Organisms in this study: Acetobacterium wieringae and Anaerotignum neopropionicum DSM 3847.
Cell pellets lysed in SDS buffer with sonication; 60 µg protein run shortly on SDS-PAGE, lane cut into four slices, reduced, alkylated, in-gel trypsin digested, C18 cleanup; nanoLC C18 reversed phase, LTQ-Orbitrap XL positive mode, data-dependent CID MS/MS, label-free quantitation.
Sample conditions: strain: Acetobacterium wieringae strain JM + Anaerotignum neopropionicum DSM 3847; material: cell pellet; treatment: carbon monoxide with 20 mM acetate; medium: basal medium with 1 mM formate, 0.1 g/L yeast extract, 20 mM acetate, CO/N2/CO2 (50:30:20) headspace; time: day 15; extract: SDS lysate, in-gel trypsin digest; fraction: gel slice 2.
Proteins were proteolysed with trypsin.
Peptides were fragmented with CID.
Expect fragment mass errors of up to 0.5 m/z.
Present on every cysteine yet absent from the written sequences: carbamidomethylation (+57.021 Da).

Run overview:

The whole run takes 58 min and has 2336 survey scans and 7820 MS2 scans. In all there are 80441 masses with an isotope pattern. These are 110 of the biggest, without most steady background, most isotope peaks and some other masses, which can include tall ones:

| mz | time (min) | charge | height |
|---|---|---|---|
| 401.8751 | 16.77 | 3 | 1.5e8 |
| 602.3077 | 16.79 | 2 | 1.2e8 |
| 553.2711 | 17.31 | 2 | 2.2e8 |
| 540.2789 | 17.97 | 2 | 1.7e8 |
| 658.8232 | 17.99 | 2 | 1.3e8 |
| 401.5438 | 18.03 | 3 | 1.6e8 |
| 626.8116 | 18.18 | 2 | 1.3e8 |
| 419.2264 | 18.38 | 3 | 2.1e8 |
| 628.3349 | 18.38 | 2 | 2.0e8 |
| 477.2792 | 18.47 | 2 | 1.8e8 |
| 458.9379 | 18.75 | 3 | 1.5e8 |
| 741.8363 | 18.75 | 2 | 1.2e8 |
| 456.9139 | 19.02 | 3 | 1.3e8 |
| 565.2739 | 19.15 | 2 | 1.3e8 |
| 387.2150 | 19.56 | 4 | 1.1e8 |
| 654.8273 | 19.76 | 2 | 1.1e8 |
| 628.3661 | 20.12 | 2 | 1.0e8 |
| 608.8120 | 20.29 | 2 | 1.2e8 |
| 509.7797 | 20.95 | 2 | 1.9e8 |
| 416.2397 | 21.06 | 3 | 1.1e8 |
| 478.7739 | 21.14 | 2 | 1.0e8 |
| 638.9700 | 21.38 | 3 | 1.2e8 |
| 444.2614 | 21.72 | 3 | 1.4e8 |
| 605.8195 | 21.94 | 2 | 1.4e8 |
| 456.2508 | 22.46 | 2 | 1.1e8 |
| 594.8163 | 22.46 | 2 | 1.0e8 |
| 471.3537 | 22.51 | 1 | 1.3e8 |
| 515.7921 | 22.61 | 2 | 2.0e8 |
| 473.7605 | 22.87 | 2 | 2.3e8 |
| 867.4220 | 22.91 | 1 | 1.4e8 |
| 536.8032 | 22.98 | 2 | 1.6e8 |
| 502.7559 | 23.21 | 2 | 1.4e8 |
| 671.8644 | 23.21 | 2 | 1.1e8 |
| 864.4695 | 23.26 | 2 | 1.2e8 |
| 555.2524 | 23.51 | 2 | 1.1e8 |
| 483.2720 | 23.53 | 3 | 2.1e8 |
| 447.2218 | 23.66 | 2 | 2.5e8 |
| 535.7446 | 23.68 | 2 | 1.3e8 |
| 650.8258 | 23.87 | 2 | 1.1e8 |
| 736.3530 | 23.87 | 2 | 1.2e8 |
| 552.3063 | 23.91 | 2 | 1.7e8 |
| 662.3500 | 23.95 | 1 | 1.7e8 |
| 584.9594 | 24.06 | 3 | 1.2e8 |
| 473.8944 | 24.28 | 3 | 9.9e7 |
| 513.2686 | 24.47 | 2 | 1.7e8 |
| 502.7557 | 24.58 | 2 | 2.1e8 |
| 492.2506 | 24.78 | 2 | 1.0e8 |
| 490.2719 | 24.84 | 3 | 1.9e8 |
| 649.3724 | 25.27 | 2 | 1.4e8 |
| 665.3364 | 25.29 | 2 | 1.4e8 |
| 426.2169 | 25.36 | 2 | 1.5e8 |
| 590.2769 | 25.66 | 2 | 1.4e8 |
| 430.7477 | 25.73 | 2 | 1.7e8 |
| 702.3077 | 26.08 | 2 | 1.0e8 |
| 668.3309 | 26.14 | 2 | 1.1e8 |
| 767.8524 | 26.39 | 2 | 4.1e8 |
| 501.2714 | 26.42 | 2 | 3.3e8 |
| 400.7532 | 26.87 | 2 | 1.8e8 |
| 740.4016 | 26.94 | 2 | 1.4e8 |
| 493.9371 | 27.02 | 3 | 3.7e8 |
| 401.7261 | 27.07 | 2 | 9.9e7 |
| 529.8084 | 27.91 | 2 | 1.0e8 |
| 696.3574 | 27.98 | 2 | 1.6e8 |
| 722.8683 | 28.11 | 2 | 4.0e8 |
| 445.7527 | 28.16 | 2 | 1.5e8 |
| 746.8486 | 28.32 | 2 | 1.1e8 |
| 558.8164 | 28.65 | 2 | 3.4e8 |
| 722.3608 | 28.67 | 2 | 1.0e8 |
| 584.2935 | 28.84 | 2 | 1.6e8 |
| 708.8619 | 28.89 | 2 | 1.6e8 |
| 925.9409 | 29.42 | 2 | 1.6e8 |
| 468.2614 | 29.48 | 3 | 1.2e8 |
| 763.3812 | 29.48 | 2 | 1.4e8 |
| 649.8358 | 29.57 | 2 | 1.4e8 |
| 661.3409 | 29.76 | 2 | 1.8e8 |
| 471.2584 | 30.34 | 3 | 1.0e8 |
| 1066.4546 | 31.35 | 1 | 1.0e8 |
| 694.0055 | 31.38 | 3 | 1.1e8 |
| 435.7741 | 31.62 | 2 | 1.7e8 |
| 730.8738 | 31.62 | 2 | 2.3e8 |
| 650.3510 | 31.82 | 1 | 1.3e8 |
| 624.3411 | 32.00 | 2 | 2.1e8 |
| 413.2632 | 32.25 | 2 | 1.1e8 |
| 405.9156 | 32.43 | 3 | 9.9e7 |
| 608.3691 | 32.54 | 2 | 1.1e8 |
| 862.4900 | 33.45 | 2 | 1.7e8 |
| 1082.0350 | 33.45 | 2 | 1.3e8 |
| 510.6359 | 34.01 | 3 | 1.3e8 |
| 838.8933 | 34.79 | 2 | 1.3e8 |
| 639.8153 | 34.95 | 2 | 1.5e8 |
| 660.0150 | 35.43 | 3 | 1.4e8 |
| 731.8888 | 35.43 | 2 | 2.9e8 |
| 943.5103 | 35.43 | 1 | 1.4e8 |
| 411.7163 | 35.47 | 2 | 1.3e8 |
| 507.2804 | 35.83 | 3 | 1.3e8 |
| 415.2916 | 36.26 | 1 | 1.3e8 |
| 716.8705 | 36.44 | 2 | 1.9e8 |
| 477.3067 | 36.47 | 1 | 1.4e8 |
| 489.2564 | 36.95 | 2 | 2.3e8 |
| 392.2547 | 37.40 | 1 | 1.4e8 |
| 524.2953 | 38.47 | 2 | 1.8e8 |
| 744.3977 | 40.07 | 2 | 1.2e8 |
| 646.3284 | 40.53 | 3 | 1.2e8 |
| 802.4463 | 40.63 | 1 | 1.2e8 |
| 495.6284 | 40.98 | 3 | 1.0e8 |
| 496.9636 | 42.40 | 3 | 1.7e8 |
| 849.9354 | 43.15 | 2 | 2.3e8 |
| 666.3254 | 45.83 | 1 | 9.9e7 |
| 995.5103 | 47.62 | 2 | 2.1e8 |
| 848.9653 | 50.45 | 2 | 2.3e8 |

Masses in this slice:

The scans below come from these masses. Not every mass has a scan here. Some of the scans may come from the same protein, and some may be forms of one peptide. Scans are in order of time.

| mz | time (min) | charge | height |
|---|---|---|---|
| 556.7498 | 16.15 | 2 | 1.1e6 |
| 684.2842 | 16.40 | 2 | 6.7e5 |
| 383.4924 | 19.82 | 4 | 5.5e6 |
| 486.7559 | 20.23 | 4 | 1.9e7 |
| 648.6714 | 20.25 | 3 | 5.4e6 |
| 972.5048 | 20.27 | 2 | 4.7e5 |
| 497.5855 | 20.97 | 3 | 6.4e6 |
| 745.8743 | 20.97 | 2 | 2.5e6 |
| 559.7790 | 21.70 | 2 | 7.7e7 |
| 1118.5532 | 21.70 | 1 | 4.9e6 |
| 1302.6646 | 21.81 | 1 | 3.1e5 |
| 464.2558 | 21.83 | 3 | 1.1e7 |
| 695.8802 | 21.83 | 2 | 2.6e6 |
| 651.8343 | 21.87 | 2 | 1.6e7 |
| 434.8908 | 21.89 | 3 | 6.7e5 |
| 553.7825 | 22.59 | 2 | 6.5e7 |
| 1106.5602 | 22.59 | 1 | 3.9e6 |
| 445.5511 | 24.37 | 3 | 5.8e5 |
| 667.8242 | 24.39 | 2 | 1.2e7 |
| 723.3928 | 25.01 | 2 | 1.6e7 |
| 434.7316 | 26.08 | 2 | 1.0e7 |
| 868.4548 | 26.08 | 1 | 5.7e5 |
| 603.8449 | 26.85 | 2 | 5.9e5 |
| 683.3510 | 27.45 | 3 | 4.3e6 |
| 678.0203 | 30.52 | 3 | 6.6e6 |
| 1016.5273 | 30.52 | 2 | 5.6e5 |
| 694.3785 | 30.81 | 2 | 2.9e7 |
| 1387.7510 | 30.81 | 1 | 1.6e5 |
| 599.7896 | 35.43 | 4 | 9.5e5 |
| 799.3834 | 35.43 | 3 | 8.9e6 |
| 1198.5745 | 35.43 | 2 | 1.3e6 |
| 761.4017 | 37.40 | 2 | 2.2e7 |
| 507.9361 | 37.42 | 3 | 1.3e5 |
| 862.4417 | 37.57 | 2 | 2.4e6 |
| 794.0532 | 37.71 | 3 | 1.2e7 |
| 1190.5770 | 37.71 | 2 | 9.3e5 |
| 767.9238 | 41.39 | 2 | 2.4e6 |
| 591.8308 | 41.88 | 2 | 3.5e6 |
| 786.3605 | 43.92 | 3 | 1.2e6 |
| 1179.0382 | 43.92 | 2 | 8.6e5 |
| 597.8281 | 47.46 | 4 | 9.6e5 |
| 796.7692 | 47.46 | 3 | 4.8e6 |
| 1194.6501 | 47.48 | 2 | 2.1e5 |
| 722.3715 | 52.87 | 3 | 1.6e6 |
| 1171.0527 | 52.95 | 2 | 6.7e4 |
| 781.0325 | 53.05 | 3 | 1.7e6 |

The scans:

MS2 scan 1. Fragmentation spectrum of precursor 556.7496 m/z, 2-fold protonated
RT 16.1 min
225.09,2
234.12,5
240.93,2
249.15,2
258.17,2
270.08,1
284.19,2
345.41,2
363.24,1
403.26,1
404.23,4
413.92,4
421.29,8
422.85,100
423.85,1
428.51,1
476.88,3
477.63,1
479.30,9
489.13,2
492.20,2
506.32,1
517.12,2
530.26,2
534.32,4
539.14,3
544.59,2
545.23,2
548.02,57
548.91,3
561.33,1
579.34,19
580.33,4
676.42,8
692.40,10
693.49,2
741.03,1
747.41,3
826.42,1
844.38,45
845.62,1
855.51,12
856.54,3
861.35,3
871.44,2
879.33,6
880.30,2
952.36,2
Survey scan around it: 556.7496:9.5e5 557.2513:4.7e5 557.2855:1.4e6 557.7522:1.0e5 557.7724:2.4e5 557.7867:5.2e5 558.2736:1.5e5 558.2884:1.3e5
Peak assignments: {"y2": 234.12, "y5": 579.34, "y6": 692.40, "y7": 855.51, "y8^2": 476.88, "b3": 421.29, "b4": 534.32, "b7": 879.33, "b3-NH3": 404.23, "b7-H2O": 861.35, "p-H2O^2": 548.02, "y5 M+1": 580.33, "y6 M+1": 693.49, "y7 M+1": 856.54, "b7 M+1": 880.30}
What it could be:
#1 CPYISEESK	0.99

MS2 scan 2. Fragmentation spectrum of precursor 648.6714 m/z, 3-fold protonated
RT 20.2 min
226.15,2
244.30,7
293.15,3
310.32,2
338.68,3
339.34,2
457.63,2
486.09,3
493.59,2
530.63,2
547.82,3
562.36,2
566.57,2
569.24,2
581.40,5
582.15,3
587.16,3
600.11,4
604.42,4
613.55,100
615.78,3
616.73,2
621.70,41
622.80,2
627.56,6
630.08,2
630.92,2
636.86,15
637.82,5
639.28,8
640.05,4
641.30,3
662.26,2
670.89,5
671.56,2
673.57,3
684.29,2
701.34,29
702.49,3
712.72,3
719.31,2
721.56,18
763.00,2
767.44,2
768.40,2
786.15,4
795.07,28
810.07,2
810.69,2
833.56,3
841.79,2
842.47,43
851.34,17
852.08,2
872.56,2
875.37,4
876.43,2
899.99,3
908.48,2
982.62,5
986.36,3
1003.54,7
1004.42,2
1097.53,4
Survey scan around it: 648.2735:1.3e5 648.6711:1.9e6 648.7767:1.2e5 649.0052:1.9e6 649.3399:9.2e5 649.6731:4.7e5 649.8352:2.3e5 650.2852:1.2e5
Peak assignments: {"y2": 244.30, "y7": 872.56, "y10^2": 613.55, "y11^2": 670.89, "y12^2": 721.56, "y13^2": 795.07, "y15^2": 908.48, "b6": 719.31, "b6-H2O": 701.34, "y14^2 or b14^2": 851.34, "b6-H2O M+1": 702.49}
What it could be:
#1 QNIFTDPQKPM(+15.99)RVEPK	0.99

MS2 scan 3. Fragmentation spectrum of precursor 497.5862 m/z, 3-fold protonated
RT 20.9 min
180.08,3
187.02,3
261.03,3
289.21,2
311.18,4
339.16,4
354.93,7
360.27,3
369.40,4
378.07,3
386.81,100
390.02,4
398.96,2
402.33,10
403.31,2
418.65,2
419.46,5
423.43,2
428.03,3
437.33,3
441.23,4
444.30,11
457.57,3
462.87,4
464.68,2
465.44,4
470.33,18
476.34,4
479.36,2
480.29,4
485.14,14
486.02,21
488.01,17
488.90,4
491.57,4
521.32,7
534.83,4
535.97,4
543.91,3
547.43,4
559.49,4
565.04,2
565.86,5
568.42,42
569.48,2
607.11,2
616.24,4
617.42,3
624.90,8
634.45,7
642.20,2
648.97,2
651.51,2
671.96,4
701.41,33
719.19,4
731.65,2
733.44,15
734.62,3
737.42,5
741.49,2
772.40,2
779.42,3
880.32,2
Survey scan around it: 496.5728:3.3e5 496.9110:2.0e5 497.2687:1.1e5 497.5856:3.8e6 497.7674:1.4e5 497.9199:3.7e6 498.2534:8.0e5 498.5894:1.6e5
Against scan 2, this peptide measures about 453.26 Da lighter. The peaks in common include that scan's b6. Shifted by that mass, divided by the ion's charge: scan 2's y10^2 to 386.81 (y6^2 here), y11^2 to 444.30 (y7^2 here), y13^2 to 568.42 (y9^2 here).
Peak assignments: {"y4": 547.43, "y6": 772.40, "y6^2": 386.81, "y7^2": 444.30, "y9^2": 568.42, "y10^2": 624.90, "b6": 719.19, "y3-NH3": 402.33, "b4-H2O": 485.14, "b6-H2O": 701.41, "y3-NH3 M+1": 403.31}
What it could be:
#1 QNIFTDPQKPM(+15.99)R	0.98

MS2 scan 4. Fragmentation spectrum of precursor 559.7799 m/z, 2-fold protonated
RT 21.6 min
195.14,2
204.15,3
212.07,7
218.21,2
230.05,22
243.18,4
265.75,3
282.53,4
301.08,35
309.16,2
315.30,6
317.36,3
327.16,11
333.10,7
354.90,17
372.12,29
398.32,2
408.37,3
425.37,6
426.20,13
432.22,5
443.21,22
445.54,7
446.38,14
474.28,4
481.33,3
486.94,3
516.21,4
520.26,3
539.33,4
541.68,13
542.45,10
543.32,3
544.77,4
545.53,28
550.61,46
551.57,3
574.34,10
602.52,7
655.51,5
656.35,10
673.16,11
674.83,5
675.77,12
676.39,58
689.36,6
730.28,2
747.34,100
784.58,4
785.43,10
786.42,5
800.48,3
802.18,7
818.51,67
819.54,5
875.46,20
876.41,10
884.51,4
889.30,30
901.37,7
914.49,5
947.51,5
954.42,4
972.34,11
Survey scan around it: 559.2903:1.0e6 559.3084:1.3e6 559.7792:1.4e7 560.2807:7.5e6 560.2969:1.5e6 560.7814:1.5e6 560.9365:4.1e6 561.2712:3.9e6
Peak assignments: {"y2": 218.21, "y3": 317.36, "y4": 446.38, "y5": 545.53, "y6": 676.39, "y7": 747.34, "y8": 818.51, "y9": 889.30, "b2": 230.05, "b3": 301.08, "b4": 372.12, "b5": 443.21, "b6": 574.34, "b7": 673.16, "b8": 802.18, "b9": 901.37, "b10": 972.34, "y7-NH3": 730.28, "y8-H2O": 800.48, "b2-H2O": 212.07, "b4-NH3": 354.90, "b5-NH3": 426.20, "b7-NH3": 656.35, "b8-NH3": 785.43, "b10-H2O": 954.42, "p-H2O^2": 550.61, "b8-NH3 M+1": 786.42, "y8 M+1": 819.54}
What it could be:
#1 DNAAAMVEVAK	0.99

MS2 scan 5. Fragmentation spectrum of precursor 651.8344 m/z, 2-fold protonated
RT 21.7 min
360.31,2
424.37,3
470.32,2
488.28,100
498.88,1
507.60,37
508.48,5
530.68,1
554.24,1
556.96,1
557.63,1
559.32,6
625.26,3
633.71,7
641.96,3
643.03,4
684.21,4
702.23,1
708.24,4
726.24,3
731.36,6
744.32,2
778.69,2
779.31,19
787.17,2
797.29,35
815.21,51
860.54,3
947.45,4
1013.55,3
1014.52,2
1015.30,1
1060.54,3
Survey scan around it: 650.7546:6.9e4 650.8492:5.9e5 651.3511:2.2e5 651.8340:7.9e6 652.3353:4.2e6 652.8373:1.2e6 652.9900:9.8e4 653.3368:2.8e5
Peak assignments: {"y4": 488.28, "y5": 559.32, "y7": 731.36, "y8": 860.54, "y9": 947.45, "y10": 1060.54, "b7": 744.32, "b5-H2O": 554.24, "b6-H2O": 625.26, "b7-H2O": 726.24, "p-H2O^2": 643.03}
What it could be:
#1 ELLSEATAPPM(+15.99)K	0.99

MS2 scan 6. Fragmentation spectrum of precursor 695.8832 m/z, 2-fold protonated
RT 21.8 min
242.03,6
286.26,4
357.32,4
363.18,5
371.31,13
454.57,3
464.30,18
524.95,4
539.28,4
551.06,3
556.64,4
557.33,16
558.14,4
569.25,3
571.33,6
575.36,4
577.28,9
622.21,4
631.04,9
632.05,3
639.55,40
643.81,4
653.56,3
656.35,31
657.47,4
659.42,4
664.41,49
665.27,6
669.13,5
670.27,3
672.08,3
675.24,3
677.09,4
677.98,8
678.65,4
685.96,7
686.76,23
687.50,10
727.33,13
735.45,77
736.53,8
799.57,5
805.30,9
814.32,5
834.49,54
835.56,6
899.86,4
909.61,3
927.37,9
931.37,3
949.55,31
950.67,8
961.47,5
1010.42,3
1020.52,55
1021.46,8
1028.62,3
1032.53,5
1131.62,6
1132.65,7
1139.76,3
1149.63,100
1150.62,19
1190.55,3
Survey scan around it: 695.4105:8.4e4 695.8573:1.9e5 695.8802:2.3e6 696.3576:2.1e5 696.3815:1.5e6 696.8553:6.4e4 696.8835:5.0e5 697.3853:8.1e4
Peak assignments: {"y3": 363.18, "y4": 464.30, "y5": 577.28, "y6": 664.41, "y7": 735.45, "y8": 834.49, "y9": 949.55, "y10": 1020.52, "y11": 1149.63, "y11^2": 575.36, "y12^2": 639.55, "b3": 371.31, "b5": 557.33, "b6": 656.35, "b7": 727.33, "b8": 814.32, "b10": 1028.62, "y11-H2O": 1131.62, "y11-NH3": 1132.65, "b5-H2O": 539.28, "b9-H2O": 909.61, "p-H2O^2": 686.76, "b5 M+1": 558.14, "b6 M+1": 657.47, "y6 M+1": 665.27, "y7 M+1": 736.53, "y8 M+1": 835.56, "y9 M+1": 950.67, "y10 M+1": 1021.46, "y11 M+1": 1150.62}
What it could be:
#1 IKEADVASLTTSR	0.99

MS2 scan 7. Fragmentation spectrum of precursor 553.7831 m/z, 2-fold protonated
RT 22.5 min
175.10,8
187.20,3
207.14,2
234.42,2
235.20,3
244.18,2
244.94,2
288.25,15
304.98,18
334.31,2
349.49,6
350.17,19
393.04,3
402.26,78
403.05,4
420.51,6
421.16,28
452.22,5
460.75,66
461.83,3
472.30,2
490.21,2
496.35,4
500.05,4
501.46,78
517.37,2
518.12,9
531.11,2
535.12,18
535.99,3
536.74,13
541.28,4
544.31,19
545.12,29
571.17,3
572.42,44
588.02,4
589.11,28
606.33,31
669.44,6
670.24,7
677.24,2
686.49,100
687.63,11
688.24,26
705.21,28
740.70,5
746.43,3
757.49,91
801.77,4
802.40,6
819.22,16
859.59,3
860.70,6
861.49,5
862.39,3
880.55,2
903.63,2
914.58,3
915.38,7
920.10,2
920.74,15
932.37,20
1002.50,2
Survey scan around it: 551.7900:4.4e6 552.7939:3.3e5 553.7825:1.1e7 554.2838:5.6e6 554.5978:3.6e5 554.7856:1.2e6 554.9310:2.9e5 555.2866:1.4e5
Peak assignments: {"y1": 175.10, "y2": 288.25, "y3": 402.26, "y4": 501.46, "y5": 572.42, "y6": 686.49, "y7": 757.49, "y8": 920.74, "y8^2": 460.75, "y9^2": 496.35, "b2": 187.20, "b3": 350.17, "b4": 421.16, "b5": 535.12, "b6": 606.33, "b7": 705.21, "b8": 819.22, "b9": 932.37, "y6-NH3": 669.44, "y8-NH3": 903.63, "b5-NH3": 518.12, "b7-NH3": 688.24, "b8-NH3": 802.40, "b9-H2O": 914.58, "b9-NH3": 915.38, "p-H2O^2": 545.12, "b5 M+1": 535.99, "y6 M+1": 687.63}
What it could be:
#1 DAYANAVNIR	0.99

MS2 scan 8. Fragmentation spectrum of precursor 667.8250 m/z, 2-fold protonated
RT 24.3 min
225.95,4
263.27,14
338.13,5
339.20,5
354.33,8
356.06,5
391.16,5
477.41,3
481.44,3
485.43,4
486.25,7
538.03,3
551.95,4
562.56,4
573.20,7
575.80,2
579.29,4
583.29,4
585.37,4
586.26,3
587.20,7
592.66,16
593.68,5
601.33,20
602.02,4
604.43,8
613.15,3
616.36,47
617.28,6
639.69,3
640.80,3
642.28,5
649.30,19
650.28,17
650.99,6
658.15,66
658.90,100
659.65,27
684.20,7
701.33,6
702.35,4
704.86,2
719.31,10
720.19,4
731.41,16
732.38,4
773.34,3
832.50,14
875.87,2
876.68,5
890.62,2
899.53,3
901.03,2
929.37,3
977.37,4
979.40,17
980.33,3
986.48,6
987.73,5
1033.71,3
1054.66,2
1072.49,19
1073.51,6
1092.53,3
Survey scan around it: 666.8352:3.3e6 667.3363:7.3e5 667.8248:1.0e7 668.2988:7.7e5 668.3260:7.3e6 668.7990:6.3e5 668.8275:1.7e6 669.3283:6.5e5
Against scan 3, this peptide measures about 156.10 Da lighter. Recurring here: that scan's b6. Shifted by that mass: that scan's y4 to 391.16 (y3 here), y6 to 616.36 (y5 here).
Peak assignments: {"y2": 263.27, "y3": 391.16, "y5": 616.36, "y6": 731.41, "y7": 832.50, "y8": 979.40, "y9": 1092.53, "b5": 604.43, "b6": 719.31, "b9": 1072.49, "b3-H2O": 338.13, "b3-NH3": 339.20, "b4-H2O": 485.43, "b4-NH3": 486.25, "b6-H2O": 701.33, "b9-H2O": 1054.66, "p-H2O^2": 658.90, "y5 M+1": 617.28, "b6 M+1": 720.19, "y6 M+1": 732.38, "y8 M+1": 980.33, "b9 M+1": 1073.51}
What it could be:
#1 QNIFTDPQKPM(+15.99)	0.99

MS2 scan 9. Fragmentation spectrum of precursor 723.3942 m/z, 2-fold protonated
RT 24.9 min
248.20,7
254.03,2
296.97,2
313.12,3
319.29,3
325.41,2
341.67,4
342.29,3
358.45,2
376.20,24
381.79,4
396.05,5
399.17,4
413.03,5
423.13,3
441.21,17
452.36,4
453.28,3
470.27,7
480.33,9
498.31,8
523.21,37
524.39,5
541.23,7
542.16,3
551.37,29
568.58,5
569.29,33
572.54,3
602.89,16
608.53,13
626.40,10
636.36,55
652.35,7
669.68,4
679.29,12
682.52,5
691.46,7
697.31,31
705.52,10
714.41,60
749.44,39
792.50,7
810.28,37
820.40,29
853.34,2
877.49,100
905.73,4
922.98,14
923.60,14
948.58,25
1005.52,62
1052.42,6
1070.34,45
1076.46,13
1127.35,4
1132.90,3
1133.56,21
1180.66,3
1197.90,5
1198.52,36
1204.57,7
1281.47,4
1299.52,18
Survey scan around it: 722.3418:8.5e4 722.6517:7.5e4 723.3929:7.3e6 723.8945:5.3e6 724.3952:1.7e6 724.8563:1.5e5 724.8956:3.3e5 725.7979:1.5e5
Peak assignments: {"y2": 248.20, "y3": 319.29, "y4": 376.20, "y5": 523.21, "y6": 636.36, "y7": 749.44, "y8": 820.40, "y9": 877.49, "y10": 948.58, "y11": 1005.52, "y12": 1076.46, "y13": 1133.56, "y14": 1204.57, "y14^2": 602.89, "y15^2": 652.35, "b4": 313.12, "b6": 441.21, "b7": 498.31, "b8": 569.29, "b9": 626.40, "b10": 697.31, "b11": 810.28, "b12": 923.60, "b15": 1198.52, "b16": 1299.52, "b6-H2O": 423.13, "b7-H2O": 480.33, "b8-H2O": 551.37, "b10-H2O": 679.29, "b11-H2O": 792.50, "b13-H2O": 1052.42, "b15-H2O": 1180.66, "a5": 342.29, "a7": 470.27, "a8": 541.23, "p-H2O^2": 714.41, "y5 M+1": 524.39}
What it could be:
#1 AAVAGAGAGAIIM(+15.99)GATK	0.99

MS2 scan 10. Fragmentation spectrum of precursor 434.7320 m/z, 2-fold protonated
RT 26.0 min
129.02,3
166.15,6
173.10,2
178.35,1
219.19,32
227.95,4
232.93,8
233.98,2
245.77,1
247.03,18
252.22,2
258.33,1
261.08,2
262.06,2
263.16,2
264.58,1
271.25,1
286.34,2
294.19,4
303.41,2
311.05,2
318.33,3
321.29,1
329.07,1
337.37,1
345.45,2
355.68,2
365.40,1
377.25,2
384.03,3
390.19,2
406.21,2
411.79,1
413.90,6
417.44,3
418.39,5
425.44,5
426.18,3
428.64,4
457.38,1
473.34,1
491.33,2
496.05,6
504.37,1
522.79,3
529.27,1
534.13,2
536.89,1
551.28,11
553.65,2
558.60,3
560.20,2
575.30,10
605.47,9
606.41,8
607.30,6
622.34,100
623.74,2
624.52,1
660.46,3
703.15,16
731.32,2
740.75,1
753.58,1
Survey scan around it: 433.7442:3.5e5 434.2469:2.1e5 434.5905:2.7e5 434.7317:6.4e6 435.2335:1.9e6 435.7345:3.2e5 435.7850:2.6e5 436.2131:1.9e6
Peak assignments: {"y1": 166.15, "y2": 294.19, "y5": 551.28, "y6": 622.34, "b2": 247.03, "b3": 318.33, "b6": 575.30, "a2": 219.19}
What it could be:
#1 FVADAAKF	0.95

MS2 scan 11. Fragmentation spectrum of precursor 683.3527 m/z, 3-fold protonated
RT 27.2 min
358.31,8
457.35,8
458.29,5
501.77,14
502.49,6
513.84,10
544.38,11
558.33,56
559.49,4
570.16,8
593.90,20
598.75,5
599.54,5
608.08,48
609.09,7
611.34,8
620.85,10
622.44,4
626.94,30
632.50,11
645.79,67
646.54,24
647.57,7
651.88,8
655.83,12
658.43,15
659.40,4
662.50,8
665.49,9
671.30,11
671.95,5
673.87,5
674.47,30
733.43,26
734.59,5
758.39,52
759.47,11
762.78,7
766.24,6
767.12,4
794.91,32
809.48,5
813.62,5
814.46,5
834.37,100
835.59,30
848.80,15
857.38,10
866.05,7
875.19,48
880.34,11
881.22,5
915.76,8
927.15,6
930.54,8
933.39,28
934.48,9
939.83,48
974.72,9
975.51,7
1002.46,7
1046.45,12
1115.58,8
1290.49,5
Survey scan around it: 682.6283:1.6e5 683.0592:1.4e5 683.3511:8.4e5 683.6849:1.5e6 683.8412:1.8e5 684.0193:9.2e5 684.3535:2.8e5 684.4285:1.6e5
Peak assignments: {"y6": 632.50, "y7": 733.43, "y8": 834.37, "y9": 933.39, "y10": 1046.45, "y12": 1290.49, "y12^2": 645.79, "y15^2": 794.91, "y16^2": 875.19, "y17^2": 939.83, "y17^3": 626.94, "b7": 758.39, "b9": 1002.46, "b9^2": 501.77, "b10": 1115.58, "b10^2": 558.33, "b11^2": 608.08, "b12^2": 658.43, "b17^2": 915.76, "y17-H2O^2": 930.54, "b16-H2O^2": 857.38, "y7 M+1": 734.59, "b7 M+1": 759.47, "y9 M+1": 934.48}
What it could be:
#1 VAECGKIPM(+15.99)IVTTDAEVAK	0.99

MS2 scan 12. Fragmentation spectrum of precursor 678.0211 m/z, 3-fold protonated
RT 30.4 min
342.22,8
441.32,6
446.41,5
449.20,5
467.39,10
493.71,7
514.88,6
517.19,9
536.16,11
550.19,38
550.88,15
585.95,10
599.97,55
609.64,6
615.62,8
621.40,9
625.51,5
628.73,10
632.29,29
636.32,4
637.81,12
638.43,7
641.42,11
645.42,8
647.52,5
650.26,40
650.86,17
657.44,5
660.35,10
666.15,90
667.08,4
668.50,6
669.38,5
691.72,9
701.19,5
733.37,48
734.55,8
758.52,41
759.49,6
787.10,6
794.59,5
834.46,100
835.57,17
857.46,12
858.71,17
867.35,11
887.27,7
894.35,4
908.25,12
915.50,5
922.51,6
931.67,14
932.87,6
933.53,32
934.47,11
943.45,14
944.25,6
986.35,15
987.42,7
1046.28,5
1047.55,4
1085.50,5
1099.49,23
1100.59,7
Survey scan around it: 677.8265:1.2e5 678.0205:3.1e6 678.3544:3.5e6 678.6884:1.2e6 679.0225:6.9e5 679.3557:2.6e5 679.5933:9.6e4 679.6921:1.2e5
Compared with scan 11, this peptide measures about 15.99 Da lighter. Shared peaks include scan 11's y6, y7, y8 and y9. Moved by the same mass, divided by the ion's charge: scan 11's b9 to 986.35, b9^2 to 493.71, b10 to 1099.49, b10^2 to 550.19, b11^2 to 599.97.
Peak assignments: {"y4": 446.41, "y6": 632.29, "y7": 733.37, "y8": 834.46, "y9": 933.53, "y9^2": 467.39, "y12^2": 637.81, "y15^2": 787.10, "y16^2": 867.35, "y17^2": 931.67, "y17^3": 621.40, "b5": 517.19, "b9": 986.35, "b9^2": 493.71, "b10": 1099.49, "b10^2": 550.19, "b11^2": 599.97, "b12^2": 650.26, "b16^2": 858.71, "b17^2": 908.25, "b18^2": 943.45, "y9-H2O": 915.50, "y17-H2O^2": 922.51, "b12-H2O^2": 641.42, "b6 or y18^3": 645.42, "b14^2 or y14^2": 758.52, "y7 M+1": 734.55, "y8 M+1": 835.57, "y9 M+1": 934.47, "b9 M+1": 987.42, "b10 M+1": 1100.59}
What it could be:
#1 VAECGKIPMIVTTDAEVAK	0.99

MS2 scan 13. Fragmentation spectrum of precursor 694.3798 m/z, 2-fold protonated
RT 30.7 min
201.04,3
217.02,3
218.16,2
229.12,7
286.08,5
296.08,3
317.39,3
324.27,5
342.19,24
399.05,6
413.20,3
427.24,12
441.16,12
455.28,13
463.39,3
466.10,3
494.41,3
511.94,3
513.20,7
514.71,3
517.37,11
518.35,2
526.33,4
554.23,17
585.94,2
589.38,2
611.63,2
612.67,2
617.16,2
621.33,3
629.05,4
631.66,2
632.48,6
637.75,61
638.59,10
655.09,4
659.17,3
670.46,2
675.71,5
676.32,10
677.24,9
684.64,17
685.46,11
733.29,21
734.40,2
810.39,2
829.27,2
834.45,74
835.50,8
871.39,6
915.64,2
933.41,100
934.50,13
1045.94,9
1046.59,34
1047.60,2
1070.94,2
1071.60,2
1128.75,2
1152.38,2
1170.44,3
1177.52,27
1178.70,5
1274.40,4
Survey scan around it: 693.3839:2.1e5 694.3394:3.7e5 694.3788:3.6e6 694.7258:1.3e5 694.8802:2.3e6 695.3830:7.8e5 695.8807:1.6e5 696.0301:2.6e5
Against scan 12, this peptide measures about 644.30 Da lighter. Shared peaks include scan 12's y6, y7, y8, y9 and y12^2. Moved by the same mass: that scan's b9 to 342.19 (b3 here), b10 to 455.28 (b4 here).
Peak assignments: {"y3": 317.39, "y5": 517.37, "y6": 632.48, "y7": 733.29, "y8": 834.45, "y9": 933.41, "y10": 1046.59, "y11": 1177.52, "y12^2": 637.75, "b3": 342.19, "b4": 455.28, "b5": 554.23, "b8": 871.39, "b10": 1071.60, "b11": 1170.44, "y2-NH3": 201.04, "b3-H2O": 324.27, "a4": 427.24, "a5": 526.33, "y5 M+1": 518.35, "y7 M+1": 734.40, "y8 M+1": 835.50, "y9 M+1": 934.50, "y10 M+1": 1047.60, "y11 M+1": 1178.70}
What it could be:
#1 IPMIVTTDAEVAK	0.99

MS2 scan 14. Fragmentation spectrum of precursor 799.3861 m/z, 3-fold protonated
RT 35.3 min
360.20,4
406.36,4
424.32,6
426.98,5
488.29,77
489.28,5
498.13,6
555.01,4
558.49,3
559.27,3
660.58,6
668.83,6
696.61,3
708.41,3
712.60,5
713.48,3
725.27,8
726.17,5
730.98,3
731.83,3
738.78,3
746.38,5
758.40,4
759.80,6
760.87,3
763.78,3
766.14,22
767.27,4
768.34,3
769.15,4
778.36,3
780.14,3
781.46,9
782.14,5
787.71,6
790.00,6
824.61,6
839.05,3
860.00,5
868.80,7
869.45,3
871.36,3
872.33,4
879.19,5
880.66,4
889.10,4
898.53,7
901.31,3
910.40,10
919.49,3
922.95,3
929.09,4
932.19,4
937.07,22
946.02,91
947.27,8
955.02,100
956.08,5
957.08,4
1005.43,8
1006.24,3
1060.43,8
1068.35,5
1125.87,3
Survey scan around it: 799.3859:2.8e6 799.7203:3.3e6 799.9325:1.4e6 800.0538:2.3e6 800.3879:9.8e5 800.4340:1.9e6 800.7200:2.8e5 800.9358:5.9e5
Compared with scan 5, this peptide measures about 1093.48 Da heavier. The peaks in common include scan 5's y4, y5 and y10.
Peak assignments: {"y4": 488.29, "y5": 559.27, "y10": 1060.43, "b12^2": 725.27, "b17^2": 955.02, "b16-H2O^2": 910.40, "b17-H2O^2": 946.02, "y4 M+1": 489.28}
What it could be:
#1 CPYISEESKELLSEATAPPM(+15.99)K	0.99

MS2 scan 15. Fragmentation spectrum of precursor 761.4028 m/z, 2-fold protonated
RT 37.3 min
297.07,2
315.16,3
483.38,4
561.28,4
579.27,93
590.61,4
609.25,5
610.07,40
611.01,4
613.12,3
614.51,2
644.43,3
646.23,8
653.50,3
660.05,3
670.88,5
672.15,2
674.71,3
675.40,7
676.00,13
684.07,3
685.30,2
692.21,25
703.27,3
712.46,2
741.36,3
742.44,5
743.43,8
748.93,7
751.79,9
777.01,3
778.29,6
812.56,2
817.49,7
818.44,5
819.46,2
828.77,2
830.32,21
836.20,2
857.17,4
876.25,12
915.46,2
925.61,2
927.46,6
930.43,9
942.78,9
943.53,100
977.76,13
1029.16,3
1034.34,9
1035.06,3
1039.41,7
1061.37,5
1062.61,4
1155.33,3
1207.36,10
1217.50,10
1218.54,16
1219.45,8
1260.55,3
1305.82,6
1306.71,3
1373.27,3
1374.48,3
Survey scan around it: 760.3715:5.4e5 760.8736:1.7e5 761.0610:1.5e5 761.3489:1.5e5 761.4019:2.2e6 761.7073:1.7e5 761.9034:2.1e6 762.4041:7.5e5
Peak assignments: {"y6": 579.27, "y7": 692.21, "y9": 876.25, "y10": 1039.41, "y12": 1207.36, "b3": 315.16, "b5": 483.38, "b6": 646.23, "b8": 830.32, "b9": 943.53, "b3-H2O": 297.07, "b7-H2O": 741.36, "b7-NH3": 742.44, "a9": 915.46}
What it could be:
#1 SKVPAYLAIPDAGGY	0.99

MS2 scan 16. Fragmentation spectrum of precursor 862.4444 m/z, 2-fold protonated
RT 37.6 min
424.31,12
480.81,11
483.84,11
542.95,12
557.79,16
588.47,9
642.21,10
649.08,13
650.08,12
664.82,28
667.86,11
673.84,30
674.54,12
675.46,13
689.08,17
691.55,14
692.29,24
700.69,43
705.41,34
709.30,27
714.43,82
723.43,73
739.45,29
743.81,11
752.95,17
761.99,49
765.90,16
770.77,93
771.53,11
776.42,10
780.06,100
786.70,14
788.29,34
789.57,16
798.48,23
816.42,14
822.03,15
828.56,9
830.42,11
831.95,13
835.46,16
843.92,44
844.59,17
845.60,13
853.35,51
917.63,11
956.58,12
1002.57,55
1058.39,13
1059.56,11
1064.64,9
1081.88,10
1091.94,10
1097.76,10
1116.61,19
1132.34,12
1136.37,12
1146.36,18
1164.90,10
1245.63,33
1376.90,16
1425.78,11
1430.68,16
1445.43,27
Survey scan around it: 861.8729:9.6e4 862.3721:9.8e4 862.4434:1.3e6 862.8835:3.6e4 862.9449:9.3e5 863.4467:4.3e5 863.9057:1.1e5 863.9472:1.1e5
Peak assignments: {"y8": 835.46, "y10": 1064.64, "b8": 788.29, "b10": 1002.57, "b12": 1116.61, "b13": 1245.63, "b15^2": 723.43, "b16^2": 780.06, "b7-H2O": 642.21, "p-H2O^2": 853.35}
What it could be:
#1 VGSGETEKTLGGETVLF	0.99

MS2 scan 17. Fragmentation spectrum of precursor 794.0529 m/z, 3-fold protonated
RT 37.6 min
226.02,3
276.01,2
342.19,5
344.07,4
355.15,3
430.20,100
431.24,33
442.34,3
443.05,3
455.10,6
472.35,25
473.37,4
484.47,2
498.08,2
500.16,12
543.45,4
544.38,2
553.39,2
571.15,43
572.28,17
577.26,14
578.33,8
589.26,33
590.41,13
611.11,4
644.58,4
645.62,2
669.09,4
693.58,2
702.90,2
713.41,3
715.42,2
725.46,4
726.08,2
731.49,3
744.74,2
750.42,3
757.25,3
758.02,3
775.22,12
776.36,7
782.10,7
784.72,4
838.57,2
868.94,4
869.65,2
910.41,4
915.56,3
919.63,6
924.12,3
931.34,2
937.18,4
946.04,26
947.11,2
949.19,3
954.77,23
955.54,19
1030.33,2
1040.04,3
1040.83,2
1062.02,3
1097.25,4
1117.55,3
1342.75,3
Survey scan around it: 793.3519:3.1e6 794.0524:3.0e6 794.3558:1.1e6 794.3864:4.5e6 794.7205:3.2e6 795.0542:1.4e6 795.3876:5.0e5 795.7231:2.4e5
Relative to scan 14, the neutral mass is about 16.00 Da lighter. The peaks in common include scan 14's b12^2 and b17^2. Shifted by that mass: scan 14's y4 to 472.35, y5 to 543.45.
Peak assignments: {"y4": 472.35, "y5": 543.45, "y7": 715.42, "y9": 931.34, "y17^2": 924.12, "y19^2": 1062.02, "b6": 750.42, "b11^2": 669.09, "b12^2": 725.46, "b15^2": 868.94, "b16^2": 919.63, "b17^2": 954.77, "b20^2": 1117.55, "b17-H2O^2": 946.04, "y4 M+1": 473.37}
What it could be:
#1 CPYISEESKELLSEATAPPMK	0.99

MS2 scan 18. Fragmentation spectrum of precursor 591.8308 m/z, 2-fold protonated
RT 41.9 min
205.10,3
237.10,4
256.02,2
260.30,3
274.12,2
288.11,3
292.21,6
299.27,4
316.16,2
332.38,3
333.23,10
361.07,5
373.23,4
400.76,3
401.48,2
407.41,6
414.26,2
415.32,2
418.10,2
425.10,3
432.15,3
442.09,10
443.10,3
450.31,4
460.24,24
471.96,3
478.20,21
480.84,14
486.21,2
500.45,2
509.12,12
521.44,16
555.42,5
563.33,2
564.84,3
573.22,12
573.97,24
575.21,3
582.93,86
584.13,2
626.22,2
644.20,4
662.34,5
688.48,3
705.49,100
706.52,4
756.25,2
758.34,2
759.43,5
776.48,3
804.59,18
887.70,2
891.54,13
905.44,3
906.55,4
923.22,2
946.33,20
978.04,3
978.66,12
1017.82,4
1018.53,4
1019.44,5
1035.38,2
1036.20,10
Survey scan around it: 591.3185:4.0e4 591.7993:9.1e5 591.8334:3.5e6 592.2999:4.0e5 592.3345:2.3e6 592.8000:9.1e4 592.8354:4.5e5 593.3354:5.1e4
Peak assignments: {"y2": 260.30, "y3": 407.41, "y4": 521.44, "y6": 705.49, "y7": 804.59, "y8": 891.54, "y9": 978.66, "b2": 205.10, "b3": 292.21, "b5": 478.20, "b7": 662.34, "b8": 776.48, "y6-NH3": 688.48, "y9-H2O^2": 480.84, "b3-H2O": 274.12, "b4-H2O": 361.07, "b5-H2O": 460.24, "b6-H2O": 573.22, "b8-H2O": 758.34, "b8-NH3": 759.43, "b9-H2O": 905.44, "b9-NH3": 906.55, "a5": 450.31, "p-H2O^2": 582.93, "y6 M+1": 706.52}
What it could be:
#1 FGSSVIANFIK	0.99

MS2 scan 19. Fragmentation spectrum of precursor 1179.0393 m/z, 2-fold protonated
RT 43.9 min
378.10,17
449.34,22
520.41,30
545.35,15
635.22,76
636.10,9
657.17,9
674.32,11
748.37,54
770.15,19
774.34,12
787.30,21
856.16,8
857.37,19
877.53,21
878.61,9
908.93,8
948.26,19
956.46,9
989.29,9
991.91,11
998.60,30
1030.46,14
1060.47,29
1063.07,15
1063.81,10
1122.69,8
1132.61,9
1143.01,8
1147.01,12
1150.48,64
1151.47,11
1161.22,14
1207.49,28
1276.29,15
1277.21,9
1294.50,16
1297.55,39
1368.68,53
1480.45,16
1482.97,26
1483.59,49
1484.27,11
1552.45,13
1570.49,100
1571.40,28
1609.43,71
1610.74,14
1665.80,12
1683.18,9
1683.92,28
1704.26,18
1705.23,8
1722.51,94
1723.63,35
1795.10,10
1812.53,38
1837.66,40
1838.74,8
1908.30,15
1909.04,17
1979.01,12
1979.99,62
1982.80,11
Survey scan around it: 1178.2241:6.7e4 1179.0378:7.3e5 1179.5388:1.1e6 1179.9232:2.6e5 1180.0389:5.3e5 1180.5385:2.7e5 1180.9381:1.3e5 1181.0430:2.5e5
Peak assignments: {"y3": 378.10, "y4": 449.34, "y5": 520.41, "y6": 635.22, "y7": 748.37, "y8": 877.53, "y9": 948.26, "y11": 1150.48, "y12": 1297.55, "y13": 1368.68, "y14": 1483.59, "y15": 1570.49, "y16": 1683.92, "y17": 1812.53, "y18^2": 956.46, "y19": 1982.80, "y19^2": 991.91, "b5": 545.35, "b6": 674.32, "b7": 787.30, "b9": 989.29, "b10": 1060.47, "b11": 1207.49, "b12": 1294.50, "b14": 1480.45, "b15": 1609.43, "b16": 1722.51, "b17": 1837.66, "b18": 1909.04, "b19": 1979.99, "b6-NH3": 657.17, "b8-H2O": 856.16, "b8-NH3": 857.37, "y6 M+1": 636.10, "y8 M+1": 878.61, "y11 M+1": 1151.47, "y15 M+1": 1571.40, "b16 M+1": 1723.63, "b17 M+1": 1838.74}
What it could be:
#1 NLFAVELSDAM(+15.99)SDAEIDAACAK	0.99

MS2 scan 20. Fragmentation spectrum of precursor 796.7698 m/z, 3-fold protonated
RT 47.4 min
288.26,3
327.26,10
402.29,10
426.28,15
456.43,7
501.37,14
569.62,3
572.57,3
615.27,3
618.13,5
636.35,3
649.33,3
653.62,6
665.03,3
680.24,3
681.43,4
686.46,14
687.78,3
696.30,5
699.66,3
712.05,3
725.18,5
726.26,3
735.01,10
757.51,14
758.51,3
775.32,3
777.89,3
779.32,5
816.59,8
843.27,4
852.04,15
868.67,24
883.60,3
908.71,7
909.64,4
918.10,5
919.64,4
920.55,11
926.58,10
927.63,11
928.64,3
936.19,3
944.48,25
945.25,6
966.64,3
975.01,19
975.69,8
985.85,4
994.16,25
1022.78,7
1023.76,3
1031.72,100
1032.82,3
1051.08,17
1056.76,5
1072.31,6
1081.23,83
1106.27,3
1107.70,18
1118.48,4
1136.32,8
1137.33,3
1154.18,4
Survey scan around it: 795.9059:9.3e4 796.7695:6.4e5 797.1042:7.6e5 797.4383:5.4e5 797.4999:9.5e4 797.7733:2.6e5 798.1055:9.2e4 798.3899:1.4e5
Compared with scan 7, the neutral mass is about 1281.74 Da heavier. The peaks in common include that scan's y2, y3, y4, y6, y7 and y8.
Peak assignments: {"y2": 288.26, "y3": 402.29, "y4": 501.37, "y6": 686.46, "y7": 757.51, "y8": 920.55, "y13^2": 725.18, "y16^2": 868.67, "y17^2": 918.10, "y18^2": 975.01, "y19^2": 1031.72, "y20^2": 1081.23, "b3": 327.26, "b14^2": 735.01, "b15^2": 816.59, "b16^2": 852.04, "b18^2": 944.48, "b19^2": 994.16, "b20^2": 1051.08, "b21^2": 1107.70, "y7 M+1": 758.51}
What it could be:
#1 NLVLNVGETTIKDAYANAVNIR	0.99

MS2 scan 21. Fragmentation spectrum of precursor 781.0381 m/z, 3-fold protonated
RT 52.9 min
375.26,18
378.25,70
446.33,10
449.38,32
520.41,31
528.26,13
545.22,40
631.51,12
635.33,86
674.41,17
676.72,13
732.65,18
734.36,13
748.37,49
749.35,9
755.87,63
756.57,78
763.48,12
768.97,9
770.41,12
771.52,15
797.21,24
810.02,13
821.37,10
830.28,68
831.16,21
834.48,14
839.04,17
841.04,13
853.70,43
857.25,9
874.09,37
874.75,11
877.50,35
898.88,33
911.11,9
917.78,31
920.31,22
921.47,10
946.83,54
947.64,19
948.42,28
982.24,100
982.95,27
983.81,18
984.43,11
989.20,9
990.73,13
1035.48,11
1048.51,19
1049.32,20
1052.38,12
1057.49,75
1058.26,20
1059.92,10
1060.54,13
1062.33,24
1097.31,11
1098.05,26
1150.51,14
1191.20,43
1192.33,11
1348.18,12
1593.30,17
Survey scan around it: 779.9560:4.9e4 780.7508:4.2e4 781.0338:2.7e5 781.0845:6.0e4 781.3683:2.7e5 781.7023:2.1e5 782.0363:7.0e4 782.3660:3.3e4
Compared with scan 19, the neutral mass is about 15.97 Da lighter. Recurring here: scan 19's b10, y3, y4, y5, y6, y7, y8 and y11. Moved by the same mass, divided by the ion's charge: that scan's y19^2 to 984.43.
Peak assignments: {"y3": 378.25, "y4": 449.38, "y5": 520.41, "y6": 635.33, "y7": 748.37, "y8": 877.50, "y11": 1150.51, "y13^2": 676.72, "y14^2": 734.36, "y16^2": 834.48, "y17^2": 898.88, "y19^2": 984.43, "y20^2": 1057.49, "b3": 375.26, "b4": 446.33, "b5": 545.22, "b6": 674.41, "b10": 1060.54, "b16^2": 853.70, "b18^2": 946.83, "b19^2": 982.24, "b21^2": 1098.05, "y15-H2O^2": 768.97, "y20-H2O^2": 1048.51, "b5-NH3": 528.26, "b7-NH3": 770.41, "y9 or y18^2": 948.42, "y7 M+1": 749.35}
What it could be:
#1 NLFAVELSDAMSDAEIDAACAK	0.90

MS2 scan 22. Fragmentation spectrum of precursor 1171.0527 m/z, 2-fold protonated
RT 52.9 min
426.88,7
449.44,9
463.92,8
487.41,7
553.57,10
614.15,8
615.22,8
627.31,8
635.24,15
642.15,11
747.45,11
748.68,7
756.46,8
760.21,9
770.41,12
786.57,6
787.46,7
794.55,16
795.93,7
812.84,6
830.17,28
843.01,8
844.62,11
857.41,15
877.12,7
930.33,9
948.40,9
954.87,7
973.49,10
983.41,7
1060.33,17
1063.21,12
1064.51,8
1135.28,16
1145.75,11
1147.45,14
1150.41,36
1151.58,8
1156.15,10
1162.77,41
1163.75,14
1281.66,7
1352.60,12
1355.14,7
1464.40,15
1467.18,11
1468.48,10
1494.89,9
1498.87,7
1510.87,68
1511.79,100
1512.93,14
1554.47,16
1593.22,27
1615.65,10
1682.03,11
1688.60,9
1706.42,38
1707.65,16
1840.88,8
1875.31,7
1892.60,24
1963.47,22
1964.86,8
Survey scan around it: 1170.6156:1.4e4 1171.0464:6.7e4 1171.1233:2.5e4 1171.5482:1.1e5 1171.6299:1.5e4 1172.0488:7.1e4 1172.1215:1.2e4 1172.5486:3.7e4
Same neutral mass as scan 21, at another charge and at about the same time. Shared peaks include that scan's b10, y6, y8 and y11.
Peak assignments: {"y6": 635.24, "y8": 877.12, "y10": 1063.21, "y11": 1150.41, "y14": 1467.18, "y15": 1554.47, "b10": 1060.33, "b14": 1464.40, "b16": 1706.42, "b18": 1892.60, "b19": 1963.47, "y9-H2O": 930.33, "b16-H2O": 1688.60, "y9 or y18^2": 948.40, "p-NH3^2": 1162.77, "y11 M+1": 1151.58}
What it could be:
#1 NLFAVELSDAMSDAEIDAACAK	0.90

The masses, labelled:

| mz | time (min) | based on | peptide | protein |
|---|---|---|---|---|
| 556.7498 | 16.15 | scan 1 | CPYISEESK | Acetyl-CoA decarbonylase/synthase complex subunit gamma (A0A5D0WUF0) |
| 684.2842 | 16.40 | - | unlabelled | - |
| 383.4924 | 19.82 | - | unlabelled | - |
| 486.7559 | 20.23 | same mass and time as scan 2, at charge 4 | QNIFTDPQKPM(+15.99)RVEPK | Acetyl-CoA decarbonylase/synthase complex subunit gamma (A0A5D0WUF0) |
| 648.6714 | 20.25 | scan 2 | QNIFTDPQKPM(+15.99)RVEPK | Acetyl-CoA decarbonylase/synthase complex subunit gamma (A0A5D0WUF0) |
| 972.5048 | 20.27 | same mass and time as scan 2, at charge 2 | QNIFTDPQKPM(+15.99)RVEPK | Acetyl-CoA decarbonylase/synthase complex subunit gamma (A0A5D0WUF0) |
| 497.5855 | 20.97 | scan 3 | QNIFTDPQKPM(+15.99)R | Acetyl-CoA decarbonylase/synthase complex subunit gamma (A0A5D0WUF0) |
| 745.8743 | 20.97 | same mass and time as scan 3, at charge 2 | QNIFTDPQKPM(+15.99)R | Acetyl-CoA decarbonylase/synthase complex subunit gamma (A0A5D0WUF0) |
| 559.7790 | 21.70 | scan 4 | DNAAAMVEVAK | Acetyl-CoA decarbonylase/synthase complex subunit gamma (A0A5D0WUF0) |
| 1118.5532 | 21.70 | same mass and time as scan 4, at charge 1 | DNAAAMVEVAK | Acetyl-CoA decarbonylase/synthase complex subunit gamma (A0A5D0WUF0) |
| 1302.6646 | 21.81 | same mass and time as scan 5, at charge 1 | ELLSEATAPPM(+15.99)K | Acetyl-CoA decarbonylase/synthase complex subunit gamma (A0A5D0WUF0) |
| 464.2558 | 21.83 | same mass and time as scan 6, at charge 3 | IKEADVASLTTSR | Acetyl-CoA decarbonylase/synthase complex subunit gamma (A0A5D0WUF0) |
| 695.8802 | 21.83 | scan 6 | IKEADVASLTTSR | Acetyl-CoA decarbonylase/synthase complex subunit gamma (A0A5D0WUF0) |
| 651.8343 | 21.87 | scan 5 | ELLSEATAPPM(+15.99)K | Acetyl-CoA decarbonylase/synthase complex subunit gamma (A0A5D0WUF0) |
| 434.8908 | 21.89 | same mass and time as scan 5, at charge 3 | ELLSEATAPPM(+15.99)K | Acetyl-CoA decarbonylase/synthase complex subunit gamma (A0A5D0WUF0) |
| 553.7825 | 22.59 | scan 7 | DAYANAVNIR | Acetyl-CoA decarbonylase/synthase complex subunit gamma (A0A5D0WUF0) |
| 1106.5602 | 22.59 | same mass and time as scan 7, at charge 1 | DAYANAVNIR | Acetyl-CoA decarbonylase/synthase complex subunit gamma (A0A5D0WUF0) |
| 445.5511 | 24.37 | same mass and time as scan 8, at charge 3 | QNIFTDPQKPM(+15.99) | Acetyl-CoA decarbonylase/synthase complex subunit gamma (A0A5D0WUF0) |
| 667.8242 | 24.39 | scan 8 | QNIFTDPQKPM(+15.99) | Acetyl-CoA decarbonylase/synthase complex subunit gamma (A0A5D0WUF0) |
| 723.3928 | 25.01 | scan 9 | AAVAGAGAGAIIM(+15.99)GATK | Acetyl-CoA decarbonylase/synthase complex subunit gamma (A0A5D0WUF0) |
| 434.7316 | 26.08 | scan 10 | FVADAAKF | Acetyl-CoA decarbonylase/synthase complex subunit gamma (A0A5D0WUF0) |
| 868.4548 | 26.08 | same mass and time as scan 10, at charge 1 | FVADAAKF | Acetyl-CoA decarbonylase/synthase complex subunit gamma (A0A5D0WUF0) |
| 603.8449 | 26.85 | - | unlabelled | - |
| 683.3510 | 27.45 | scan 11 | VAECGKIPM(+15.99)IVTTDAEVAK | Acetyl-CoA decarbonylase/synthase complex subunit gamma (A0A5D0WUF0) |
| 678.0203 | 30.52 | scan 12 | VAECGKIPMIVTTDAEVAK | Acetyl-CoA decarbonylase/synthase complex subunit gamma (A0A5D0WUF0) |
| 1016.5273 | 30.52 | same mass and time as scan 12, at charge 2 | VAECGKIPMIVTTDAEVAK | Acetyl-CoA decarbonylase/synthase complex subunit gamma (A0A5D0WUF0) |
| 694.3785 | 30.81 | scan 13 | IPMIVTTDAEVAK | Acetyl-CoA decarbonylase/synthase complex subunit gamma (A0A5D0WUF0) |
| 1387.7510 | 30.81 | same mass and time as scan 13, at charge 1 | IPMIVTTDAEVAK | Acetyl-CoA decarbonylase/synthase complex subunit gamma (A0A5D0WUF0) |
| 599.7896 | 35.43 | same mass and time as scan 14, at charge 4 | CPYISEESKELLSEATAPPM(+15.99)K | Acetyl-CoA decarbonylase/synthase complex subunit gamma (A0A5D0WUF0) |
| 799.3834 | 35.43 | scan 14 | CPYISEESKELLSEATAPPM(+15.99)K | Acetyl-CoA decarbonylase/synthase complex subunit gamma (A0A5D0WUF0) |
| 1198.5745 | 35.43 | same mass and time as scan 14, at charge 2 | CPYISEESKELLSEATAPPM(+15.99)K | Acetyl-CoA decarbonylase/synthase complex subunit gamma (A0A5D0WUF0) |
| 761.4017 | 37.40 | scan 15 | SKVPAYLAIPDAGGY | Acetyl-CoA decarbonylase/synthase complex subunit gamma (A0A5D0WUF0) |
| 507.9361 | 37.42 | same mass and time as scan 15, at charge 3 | SKVPAYLAIPDAGGY | Acetyl-CoA decarbonylase/synthase complex subunit gamma (A0A5D0WUF0) |
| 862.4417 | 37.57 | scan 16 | VGSGETEKTLGGETVLF | Acetyl-CoA decarbonylase/synthase complex subunit gamma (A0A5D0WUF0) |
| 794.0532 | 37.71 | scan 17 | CPYISEESKELLSEATAPPMK | Acetyl-CoA decarbonylase/synthase complex subunit gamma (A0A5D0WUF0) |
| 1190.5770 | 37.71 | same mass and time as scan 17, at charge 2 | CPYISEESKELLSEATAPPMK | Acetyl-CoA decarbonylase/synthase complex subunit gamma (A0A5D0WUF0) |
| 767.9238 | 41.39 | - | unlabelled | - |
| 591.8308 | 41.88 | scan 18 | FGSSVIANFIK | Acetyl-CoA decarbonylase/synthase complex subunit gamma (A0A5D0WUF0) |
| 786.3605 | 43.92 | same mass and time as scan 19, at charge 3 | NLFAVELSDAM(+15.99)SDAEIDAACAK | Acetyl-CoA decarbonylase/synthase complex subunit gamma (A0A5D0WUF0) |
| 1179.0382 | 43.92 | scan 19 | NLFAVELSDAM(+15.99)SDAEIDAACAK | Acetyl-CoA decarbonylase/synthase complex subunit gamma (A0A5D0WUF0) |
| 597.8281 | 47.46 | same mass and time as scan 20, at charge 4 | NLVLNVGETTIKDAYANAVNIR | Acetyl-CoA decarbonylase/synthase complex subunit gamma (A0A5D0WUF0) |
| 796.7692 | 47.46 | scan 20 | NLVLNVGETTIKDAYANAVNIR | Acetyl-CoA decarbonylase/synthase complex subunit gamma (A0A5D0WUF0) |
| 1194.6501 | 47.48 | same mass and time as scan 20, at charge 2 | NLVLNVGETTIKDAYANAVNIR | Acetyl-CoA decarbonylase/synthase complex subunit gamma (A0A5D0WUF0) |
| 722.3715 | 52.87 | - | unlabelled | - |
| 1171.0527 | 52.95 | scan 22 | NLFAVELSDAMSDAEIDAACAK | Acetyl-CoA decarbonylase/synthase complex subunit gamma (A0A5D0WUF0) |
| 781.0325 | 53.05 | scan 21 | NLFAVELSDAMSDAEIDAACAK | Acetyl-CoA decarbonylase/synthase complex subunit gamma (A0A5D0WUF0) |

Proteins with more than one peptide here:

- Scans 1, 2, 3, 4, 5, 6, 7, 8, 9, 10, 11, 12, 13, 14, 15, 16, 17, 18, 19, 20, 21 and 22: 18 peptides of Acetyl-CoA decarbonylase/synthase complex subunit gamma (FXB42_03305, A0A5D0WUF0, Acetobacterium wieringae). These scans cover residues 42-62, 66-82, 92-113, 135-142, 149-195, 225-246, 309-324, 357-371 and 382-403 of its 446 residues.